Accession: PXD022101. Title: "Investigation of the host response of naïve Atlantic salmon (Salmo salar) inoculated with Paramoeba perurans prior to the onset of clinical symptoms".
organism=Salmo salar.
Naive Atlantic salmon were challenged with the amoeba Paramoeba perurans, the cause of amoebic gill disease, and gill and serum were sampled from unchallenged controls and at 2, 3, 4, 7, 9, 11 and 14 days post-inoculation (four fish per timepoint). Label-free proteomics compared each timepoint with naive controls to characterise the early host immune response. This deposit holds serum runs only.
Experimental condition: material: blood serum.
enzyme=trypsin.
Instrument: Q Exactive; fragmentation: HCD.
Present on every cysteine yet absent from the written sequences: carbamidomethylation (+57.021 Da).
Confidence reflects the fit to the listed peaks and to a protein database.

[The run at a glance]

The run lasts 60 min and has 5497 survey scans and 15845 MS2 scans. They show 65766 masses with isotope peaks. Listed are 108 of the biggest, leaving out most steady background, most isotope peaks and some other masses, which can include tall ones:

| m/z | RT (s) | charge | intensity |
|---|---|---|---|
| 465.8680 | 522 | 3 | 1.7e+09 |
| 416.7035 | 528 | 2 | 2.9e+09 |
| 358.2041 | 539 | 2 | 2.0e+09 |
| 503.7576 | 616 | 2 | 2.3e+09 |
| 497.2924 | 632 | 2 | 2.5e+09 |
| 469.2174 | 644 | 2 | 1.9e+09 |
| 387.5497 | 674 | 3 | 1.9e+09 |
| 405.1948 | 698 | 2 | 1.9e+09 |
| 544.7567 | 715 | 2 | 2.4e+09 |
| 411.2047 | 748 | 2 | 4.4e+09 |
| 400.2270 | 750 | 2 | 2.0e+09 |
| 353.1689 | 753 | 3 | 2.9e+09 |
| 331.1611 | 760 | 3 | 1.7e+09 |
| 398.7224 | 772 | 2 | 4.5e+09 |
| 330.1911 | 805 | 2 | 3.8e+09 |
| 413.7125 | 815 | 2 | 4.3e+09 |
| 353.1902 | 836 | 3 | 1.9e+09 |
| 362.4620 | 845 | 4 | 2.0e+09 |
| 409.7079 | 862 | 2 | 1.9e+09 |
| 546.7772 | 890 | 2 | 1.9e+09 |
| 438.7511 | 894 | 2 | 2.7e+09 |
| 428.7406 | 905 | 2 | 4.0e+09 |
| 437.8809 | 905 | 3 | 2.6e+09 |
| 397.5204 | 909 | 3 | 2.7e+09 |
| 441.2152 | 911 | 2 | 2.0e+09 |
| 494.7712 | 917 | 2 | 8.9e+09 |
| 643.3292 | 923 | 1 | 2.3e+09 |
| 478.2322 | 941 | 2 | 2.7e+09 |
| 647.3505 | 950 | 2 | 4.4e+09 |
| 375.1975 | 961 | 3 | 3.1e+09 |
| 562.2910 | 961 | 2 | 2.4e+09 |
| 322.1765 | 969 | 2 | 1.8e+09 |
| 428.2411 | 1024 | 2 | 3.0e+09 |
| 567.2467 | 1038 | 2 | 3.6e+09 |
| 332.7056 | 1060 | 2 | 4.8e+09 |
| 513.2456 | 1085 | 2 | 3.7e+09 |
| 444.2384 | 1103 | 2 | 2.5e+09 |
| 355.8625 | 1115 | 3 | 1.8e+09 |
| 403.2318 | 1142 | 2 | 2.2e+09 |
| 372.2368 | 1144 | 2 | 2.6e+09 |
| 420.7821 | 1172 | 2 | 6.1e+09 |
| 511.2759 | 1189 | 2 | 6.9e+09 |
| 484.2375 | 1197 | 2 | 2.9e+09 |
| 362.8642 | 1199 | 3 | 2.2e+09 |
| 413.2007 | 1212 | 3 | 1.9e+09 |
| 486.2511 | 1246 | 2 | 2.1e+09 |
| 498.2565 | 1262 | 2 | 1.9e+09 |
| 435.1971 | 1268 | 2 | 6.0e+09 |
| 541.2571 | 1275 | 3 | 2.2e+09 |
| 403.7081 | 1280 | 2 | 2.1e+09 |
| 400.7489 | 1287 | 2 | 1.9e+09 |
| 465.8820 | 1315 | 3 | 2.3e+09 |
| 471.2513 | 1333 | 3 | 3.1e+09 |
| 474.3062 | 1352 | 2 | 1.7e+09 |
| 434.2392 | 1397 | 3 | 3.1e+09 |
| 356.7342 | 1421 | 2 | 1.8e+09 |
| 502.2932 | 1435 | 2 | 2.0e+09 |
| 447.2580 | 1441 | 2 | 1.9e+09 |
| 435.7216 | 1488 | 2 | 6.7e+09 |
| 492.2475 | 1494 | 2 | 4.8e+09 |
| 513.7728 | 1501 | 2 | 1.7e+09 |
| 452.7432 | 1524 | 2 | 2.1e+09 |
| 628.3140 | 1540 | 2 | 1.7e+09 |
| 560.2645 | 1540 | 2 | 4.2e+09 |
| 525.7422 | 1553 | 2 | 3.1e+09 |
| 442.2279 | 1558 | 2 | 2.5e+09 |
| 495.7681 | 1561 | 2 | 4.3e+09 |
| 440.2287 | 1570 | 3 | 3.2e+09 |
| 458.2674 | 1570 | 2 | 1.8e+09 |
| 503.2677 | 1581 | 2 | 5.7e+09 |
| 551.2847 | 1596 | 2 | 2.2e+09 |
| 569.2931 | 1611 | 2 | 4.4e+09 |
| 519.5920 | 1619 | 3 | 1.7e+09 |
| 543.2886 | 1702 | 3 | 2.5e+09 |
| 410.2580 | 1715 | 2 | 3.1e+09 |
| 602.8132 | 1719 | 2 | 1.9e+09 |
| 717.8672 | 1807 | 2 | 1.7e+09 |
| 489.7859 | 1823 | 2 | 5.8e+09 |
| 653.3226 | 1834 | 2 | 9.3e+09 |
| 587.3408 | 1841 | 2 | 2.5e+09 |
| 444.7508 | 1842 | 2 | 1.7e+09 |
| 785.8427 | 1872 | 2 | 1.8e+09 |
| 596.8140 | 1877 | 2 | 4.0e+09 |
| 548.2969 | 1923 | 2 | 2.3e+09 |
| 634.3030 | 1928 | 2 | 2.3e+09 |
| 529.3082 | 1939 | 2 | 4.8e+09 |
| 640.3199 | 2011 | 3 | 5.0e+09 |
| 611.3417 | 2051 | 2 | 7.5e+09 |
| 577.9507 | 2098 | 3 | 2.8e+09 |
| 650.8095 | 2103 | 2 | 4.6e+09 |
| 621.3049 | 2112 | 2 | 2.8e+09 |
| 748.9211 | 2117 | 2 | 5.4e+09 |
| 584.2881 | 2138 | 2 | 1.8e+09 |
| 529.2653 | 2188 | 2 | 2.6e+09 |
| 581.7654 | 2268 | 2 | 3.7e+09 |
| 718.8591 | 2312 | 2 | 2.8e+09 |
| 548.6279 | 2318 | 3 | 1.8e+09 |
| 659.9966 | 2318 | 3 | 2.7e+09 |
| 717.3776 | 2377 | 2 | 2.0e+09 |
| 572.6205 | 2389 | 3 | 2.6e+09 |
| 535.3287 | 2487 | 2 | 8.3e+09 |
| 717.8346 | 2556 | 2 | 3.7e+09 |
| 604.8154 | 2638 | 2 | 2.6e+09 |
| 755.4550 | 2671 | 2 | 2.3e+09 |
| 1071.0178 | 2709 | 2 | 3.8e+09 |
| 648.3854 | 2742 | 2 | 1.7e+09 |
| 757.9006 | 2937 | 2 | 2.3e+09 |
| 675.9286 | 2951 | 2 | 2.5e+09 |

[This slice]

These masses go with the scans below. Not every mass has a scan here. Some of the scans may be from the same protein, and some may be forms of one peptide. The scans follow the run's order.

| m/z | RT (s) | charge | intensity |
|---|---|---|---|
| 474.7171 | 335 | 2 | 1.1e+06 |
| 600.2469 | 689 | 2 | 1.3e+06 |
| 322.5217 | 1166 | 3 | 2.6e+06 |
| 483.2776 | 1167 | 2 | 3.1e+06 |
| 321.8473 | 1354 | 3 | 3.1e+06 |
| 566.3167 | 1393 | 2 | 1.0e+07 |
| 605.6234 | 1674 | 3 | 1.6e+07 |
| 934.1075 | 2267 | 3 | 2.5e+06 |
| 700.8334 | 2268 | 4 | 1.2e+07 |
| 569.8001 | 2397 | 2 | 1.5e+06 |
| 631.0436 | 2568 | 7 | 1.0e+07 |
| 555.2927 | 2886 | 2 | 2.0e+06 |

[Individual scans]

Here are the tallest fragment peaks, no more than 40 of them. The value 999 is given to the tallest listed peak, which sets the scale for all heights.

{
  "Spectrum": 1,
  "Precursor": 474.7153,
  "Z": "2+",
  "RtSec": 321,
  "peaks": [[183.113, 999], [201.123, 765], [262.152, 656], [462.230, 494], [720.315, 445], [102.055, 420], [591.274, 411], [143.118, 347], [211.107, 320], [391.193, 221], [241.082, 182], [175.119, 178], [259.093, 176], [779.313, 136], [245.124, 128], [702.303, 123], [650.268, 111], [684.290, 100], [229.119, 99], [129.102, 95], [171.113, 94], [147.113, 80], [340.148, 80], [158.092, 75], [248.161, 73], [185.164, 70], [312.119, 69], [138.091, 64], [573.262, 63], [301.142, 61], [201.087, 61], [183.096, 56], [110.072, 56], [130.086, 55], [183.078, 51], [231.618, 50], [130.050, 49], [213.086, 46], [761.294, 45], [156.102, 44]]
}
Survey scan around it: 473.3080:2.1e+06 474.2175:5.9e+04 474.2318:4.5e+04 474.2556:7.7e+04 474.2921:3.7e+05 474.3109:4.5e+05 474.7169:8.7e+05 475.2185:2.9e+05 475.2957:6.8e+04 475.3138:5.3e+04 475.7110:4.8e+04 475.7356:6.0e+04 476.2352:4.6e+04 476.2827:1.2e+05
Assignments: 175.119 y(1)+, 262.152 y(2)+, 391.193 y(3)+, 462.230 y(4)+, 231.618 y(4)++, 591.274 y(5)+, 720.315 y(6)+, 229.119 b(2)+, 158.092 y(1)-NH3+, 245.124 y(2)-NH3+, 573.262 y(5)-H2O+, 702.303 y(6)-H2O+, 211.107 b(2)-H2O+, 340.148 b(3)-H2O+, 102.055 a(1)+, 201.123 a(2)+, 183.078 internal-EA-H2O, 201.087 internal-EA, 241.082 internal-EE-H2O, 259.093 internal-EE
Suggested sequence: EVEEAESR
Assignment confidence: 0.99
Source protein: Biotinidase (LOC106570600, A0A1S3M651)

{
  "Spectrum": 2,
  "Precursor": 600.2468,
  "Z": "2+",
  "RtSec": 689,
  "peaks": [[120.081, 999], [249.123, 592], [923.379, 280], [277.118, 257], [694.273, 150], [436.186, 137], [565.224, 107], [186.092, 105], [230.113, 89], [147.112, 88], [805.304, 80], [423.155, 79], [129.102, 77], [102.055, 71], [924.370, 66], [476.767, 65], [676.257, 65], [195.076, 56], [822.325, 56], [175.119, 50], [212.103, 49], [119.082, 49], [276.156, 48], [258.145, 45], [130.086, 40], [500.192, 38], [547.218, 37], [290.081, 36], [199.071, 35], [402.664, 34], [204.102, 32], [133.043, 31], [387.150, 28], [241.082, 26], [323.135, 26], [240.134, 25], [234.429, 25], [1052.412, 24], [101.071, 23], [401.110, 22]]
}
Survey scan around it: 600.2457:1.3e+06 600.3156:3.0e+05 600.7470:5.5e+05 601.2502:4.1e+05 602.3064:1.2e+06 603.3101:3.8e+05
Assignments: 147.112 y(1)+, 276.156 y(2)+, 436.186 y(3)+, 565.224 y(4)+, 694.273 y(5)+, 822.325 y(6)+, 923.379 y(7)+, 1052.412 y(8)+, 277.118 b(2)+, 129.102 y(1)-H2O+, 130.086 y(1)-NH3+, 258.145 y(2)-H2O+, 547.218 y(4)-H2O+, 676.257 y(5)-H2O+, 805.304 y(6)-NH3+, 402.664 y(6)-H2O++, 249.123 a(2)+, 212.103 internal-TQ-H2O, 230.113 internal-TQ, 290.081 internal-EC, 387.150 internal-QEE, 101.071 imm. Q, 102.055 imm. E, 120.081 imm. F, 133.043 imm. C(cam)
Suggested sequence: FETQEECEK
Assignment confidence: 0.99
Source protein: Collagen alpha-3(VI) chain isoform X2 (LOC106581666, A0ABM3DNF4)

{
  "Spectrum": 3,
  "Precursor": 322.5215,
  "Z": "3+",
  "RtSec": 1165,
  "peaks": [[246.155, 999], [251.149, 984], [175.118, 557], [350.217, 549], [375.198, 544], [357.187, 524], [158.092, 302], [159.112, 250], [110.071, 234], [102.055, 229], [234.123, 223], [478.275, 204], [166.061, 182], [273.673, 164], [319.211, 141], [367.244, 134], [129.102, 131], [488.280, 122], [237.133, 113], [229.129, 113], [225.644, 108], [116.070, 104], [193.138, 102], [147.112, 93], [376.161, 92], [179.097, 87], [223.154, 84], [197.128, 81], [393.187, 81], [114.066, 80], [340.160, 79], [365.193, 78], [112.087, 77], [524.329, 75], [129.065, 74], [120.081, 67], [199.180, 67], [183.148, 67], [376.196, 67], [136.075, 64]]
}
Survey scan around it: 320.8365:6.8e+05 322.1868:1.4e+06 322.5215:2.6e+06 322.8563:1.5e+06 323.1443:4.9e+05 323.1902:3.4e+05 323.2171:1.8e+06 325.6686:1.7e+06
Assignments: 175.118 y(1)+, 246.155 y(2)+, 375.198 y(3)+, 488.280 y(4)+, 251.149 b(2)+, 350.217 b(3)+, 478.275 b(4)+, 158.092 y(1)-NH3+, 229.129 y(2)-NH3+, 357.187 y(3)-H2O+, 179.097 y(3)-H2O++, 223.154 a(2)+, 237.133 internal-HV, 365.193 internal-HVQ, 102.055 imm. E, 110.071 imm. H, 112.087 imm. R-NH3
Suggested sequence: LHVQLEAR
Assignment confidence: 0.99
Source protein: a variant or close relative of Sulfhydryl oxidase (LOC106584316, A0A1S3PBL0)

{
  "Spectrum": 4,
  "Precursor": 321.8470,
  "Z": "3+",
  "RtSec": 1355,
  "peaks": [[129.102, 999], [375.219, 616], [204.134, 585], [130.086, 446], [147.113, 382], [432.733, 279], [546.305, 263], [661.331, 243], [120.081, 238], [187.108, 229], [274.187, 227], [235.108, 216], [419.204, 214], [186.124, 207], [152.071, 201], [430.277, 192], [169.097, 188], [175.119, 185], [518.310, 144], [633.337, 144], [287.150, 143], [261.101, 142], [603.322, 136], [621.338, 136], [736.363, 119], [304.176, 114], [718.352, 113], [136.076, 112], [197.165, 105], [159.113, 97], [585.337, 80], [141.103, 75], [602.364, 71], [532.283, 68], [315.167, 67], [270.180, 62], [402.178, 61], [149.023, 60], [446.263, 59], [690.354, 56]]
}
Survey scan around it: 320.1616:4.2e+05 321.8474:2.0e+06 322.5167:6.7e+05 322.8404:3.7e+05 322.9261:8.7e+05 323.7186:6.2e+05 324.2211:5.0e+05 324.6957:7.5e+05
Assignments: 147.113 y(1)+, 204.134 y(2)+, 446.263 y(4)+, 602.364 y(5)+, 375.219 y(6)++, 432.733 y(7)++, 129.102 y(1)-H2O+, 130.086 y(1)-NH3+, 186.124 y(2)-H2O+, 315.167 y(3)-H2O+, 585.337 y(5)-NH3+, 187.108 a(2)+, 419.204 internal-DFR, 546.305 internal-FRLE, 120.081 imm. F
Suggested sequence: VDFRLEGK
Assignment confidence: 0.99
Source protein: a variant or close relative of Biotinidase (LOC106570600, A0A1S3M651)

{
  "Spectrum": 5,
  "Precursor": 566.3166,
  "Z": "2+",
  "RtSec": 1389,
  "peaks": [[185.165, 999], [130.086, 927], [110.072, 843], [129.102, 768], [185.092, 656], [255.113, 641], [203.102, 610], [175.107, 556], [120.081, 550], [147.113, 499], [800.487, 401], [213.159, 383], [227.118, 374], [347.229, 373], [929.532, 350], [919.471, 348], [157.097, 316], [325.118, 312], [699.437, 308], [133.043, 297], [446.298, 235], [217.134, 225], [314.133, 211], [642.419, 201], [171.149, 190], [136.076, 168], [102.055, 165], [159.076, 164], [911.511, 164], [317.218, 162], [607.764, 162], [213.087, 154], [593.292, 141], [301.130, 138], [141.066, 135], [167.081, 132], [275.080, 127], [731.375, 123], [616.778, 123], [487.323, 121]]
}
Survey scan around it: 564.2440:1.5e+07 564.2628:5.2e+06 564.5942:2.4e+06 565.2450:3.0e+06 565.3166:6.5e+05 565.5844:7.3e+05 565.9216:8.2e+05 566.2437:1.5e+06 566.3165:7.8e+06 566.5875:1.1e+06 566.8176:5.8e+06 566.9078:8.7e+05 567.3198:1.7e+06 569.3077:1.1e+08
Assignments: 147.113 y(1)+, 317.218 y(3)+, 487.323 y(5)+, 919.471 y(9)+, 213.159 b(2)+, 129.102 y(1)-H2O+, 130.086 y(1)-NH3+, 185.165 a(2)+, 102.055 imm. E
Suggested sequence: VLSTEDGLVAK
Assignment confidence: 0.90
Source protein: a variant or close relative of Sulfhydryl oxidase (LOC106584316, A0A1S3PBL0)

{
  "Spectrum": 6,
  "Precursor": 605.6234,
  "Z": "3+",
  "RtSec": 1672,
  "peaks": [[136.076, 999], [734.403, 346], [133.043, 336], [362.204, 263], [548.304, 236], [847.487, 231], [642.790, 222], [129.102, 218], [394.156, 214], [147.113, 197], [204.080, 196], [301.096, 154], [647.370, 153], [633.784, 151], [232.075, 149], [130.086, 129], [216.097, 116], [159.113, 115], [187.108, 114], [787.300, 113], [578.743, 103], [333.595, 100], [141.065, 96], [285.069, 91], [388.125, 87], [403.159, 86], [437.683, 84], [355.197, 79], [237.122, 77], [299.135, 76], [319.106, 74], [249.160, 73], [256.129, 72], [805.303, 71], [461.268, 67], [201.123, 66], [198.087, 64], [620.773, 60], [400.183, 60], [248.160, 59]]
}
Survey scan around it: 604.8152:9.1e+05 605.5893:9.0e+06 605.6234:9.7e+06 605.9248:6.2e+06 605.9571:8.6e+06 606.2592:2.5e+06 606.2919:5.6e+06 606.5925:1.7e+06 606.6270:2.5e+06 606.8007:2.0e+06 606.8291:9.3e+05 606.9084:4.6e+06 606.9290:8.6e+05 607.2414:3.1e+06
Assignments: no assignments
Suggested sequence: none found

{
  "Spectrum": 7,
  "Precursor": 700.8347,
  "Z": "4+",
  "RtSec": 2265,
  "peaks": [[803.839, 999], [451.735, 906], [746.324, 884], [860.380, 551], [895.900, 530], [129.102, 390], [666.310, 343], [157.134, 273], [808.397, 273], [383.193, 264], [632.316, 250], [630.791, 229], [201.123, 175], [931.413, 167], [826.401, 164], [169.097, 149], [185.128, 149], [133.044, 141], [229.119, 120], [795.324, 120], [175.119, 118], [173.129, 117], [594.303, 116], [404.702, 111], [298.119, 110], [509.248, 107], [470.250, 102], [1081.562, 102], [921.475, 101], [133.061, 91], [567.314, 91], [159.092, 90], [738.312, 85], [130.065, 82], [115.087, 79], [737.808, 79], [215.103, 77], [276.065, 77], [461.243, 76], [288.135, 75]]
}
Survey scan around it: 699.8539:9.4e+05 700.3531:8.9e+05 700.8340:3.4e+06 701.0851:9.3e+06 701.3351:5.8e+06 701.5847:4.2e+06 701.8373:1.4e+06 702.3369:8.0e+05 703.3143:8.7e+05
Assignments: 175.119 y(1)+, 632.316 y(5)+, 451.735 y(7)++, 509.248 y(8)++, 630.791 y(10)++, 666.310 y(11)++, 746.324 y(12)++, 803.839 y(13)++, 860.380 y(14)++, 895.900 y(15)++, 931.413 y(16)++, 826.401 b(7)+, 470.250 b(8)++, 1081.562 b(10)+, 737.808 y(12)-NH3++, 795.324 y(13)-NH3++, 298.119 b(2)-H2O+, 594.303 b(5)-H2O+, 808.397 b(7)-H2O+, 404.702 b(7)-H2O++, 921.475 b(8)-H2O+, 461.243 b(8)-H2O++, 288.135 a(2)+, 157.134 internal-LA-CO, 169.097 internal-PA, 185.128 internal-LA, 201.123 internal-DL-CO, 215.103 internal-VD, 229.119 internal-DL, 276.065 internal-DC, 383.193 internal-PAVD, 567.314 internal-PAVDLA, 133.044 imm. C(cam), 159.092 imm. W, 738.312 y(12)-NH3++ M+1
Suggested sequence: EWKPAVDLAAIDCANEDNRPICSR
Assignment confidence: 0.99
Source protein: Sulfhydryl oxidase (LOC106584316, A0A1S3PBL0)

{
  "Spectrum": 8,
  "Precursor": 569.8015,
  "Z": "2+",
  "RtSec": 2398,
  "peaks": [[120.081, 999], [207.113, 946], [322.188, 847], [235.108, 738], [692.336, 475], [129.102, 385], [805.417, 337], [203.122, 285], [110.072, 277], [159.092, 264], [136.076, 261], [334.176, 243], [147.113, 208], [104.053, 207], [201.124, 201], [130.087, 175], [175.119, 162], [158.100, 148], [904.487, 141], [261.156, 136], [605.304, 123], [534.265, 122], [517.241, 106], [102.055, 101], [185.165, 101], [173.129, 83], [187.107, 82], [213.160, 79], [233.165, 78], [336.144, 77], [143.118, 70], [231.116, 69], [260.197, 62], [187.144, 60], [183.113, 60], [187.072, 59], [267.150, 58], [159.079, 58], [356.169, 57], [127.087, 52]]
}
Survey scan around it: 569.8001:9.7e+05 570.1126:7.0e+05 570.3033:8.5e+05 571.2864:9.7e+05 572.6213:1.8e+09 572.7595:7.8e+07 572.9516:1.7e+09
Assignments: 175.119 y(1)+, 322.188 y(2)+, 534.265 y(4)+, 605.304 y(5)+, 692.336 y(6)+, 805.417 y(7)+, 904.487 y(8)+, 235.108 b(2)+, 334.176 b(3)+, 517.241 y(4)-NH3+, 207.113 a(2)+, 173.129 internal-LS-CO, 183.113 internal-LS-H2O, 185.165 internal-VL-CO, 201.124 internal-LS, 213.160 internal-VL, 120.081 imm. F
Suggested sequence: SFVLSAPDFR
Assignment confidence: 0.90
Source protein: Collagen alpha-3(VI) chain isoform X2 (LOC106581666, A0ABM3DNF4)

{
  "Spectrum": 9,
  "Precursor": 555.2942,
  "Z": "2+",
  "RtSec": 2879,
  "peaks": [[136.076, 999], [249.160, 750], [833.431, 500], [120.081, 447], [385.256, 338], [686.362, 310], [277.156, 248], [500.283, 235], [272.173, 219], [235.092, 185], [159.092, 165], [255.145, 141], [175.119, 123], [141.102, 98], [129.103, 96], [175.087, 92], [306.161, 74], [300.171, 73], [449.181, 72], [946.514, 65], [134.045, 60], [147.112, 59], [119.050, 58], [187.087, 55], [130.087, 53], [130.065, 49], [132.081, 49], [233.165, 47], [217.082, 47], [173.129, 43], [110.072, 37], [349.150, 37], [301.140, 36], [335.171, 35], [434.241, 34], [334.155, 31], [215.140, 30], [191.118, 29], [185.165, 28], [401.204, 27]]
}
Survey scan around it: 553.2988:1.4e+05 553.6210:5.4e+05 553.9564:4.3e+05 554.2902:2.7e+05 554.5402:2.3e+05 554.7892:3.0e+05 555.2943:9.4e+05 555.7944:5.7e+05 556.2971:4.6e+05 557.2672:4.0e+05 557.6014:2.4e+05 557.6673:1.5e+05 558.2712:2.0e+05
Assignments: 175.119 y(1)+, 272.173 y(2)+, 385.256 y(3)+, 500.283 y(4)+, 686.362 y(5)+, 833.431 y(6)+, 946.514 y(7)+, 277.156 b(2)+, 255.145 y(2)-NH3+, 335.171 y(5)-NH3++, 249.160 a(2)+, 306.161 internal-FW-CO, 334.155 internal-FW, 449.181 internal-FWD, 120.081 imm. F, 136.076 imm. Y, 159.092 imm. W
Suggested sequence: YLFWDIPR
Assignment confidence: 0.99
Source protein: Metalloendopeptidase (LOC106605695, A0A1S3RYP7)

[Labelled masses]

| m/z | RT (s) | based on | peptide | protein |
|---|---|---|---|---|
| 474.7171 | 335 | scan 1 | EVEEAESR | Biotinidase (A0A1S3M651) |
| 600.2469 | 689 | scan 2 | FETQEECEK | Collagen alpha-3(VI) chain isoform X2 (A0ABM3DNF4) |
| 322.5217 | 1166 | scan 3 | LHVQLEAR | a variant or close relative of Sulfhydryl oxidase (A0A1S3PBL0) |
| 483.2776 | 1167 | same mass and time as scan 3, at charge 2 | LHVQLEAR | a variant or close relative of Sulfhydryl oxidase (A0A1S3PBL0) |
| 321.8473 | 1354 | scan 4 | VDFRLEGK | a variant or close relative of Biotinidase (A0A1S3M651) |
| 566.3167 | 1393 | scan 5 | VLSTEDGLVAK | a variant or close relative of Sulfhydryl oxidase (A0A1S3PBL0) |
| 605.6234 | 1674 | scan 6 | not assigned | - |
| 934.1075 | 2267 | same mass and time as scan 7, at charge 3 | EWKPAVDLAAIDCANEDNRPICSR | Sulfhydryl oxidase (A0A1S3PBL0) |
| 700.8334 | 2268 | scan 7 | EWKPAVDLAAIDCANEDNRPICSR | Sulfhydryl oxidase (A0A1S3PBL0) |
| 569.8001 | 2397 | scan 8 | SFVLSAPDFR | Collagen alpha-3(VI) chain isoform X2 (A0ABM3DNF4) |
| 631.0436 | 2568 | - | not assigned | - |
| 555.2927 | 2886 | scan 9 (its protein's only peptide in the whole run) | YLFWDIPR | Metalloendopeptidase (A0A1S3RYP7) (rests on one peptide) |

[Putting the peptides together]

- Scans 1 and 4: 2 peptides of Biotinidase (LOC106570600, A0A1S3M651) or of its close relatives.
- Scans 2 and 8: 2 peptides of Collagen alpha-3(VI) chain isoform X2 (LOC106581666, A0ABM3DNF4). These scans cover residues 191-200 and 2934-2942 of its 2960 residues.
- Scans 3, 5 and 7: 3 peptides of Sulfhydryl oxidase (LOC106584316, A0A1S3PBL0) or of its close relatives.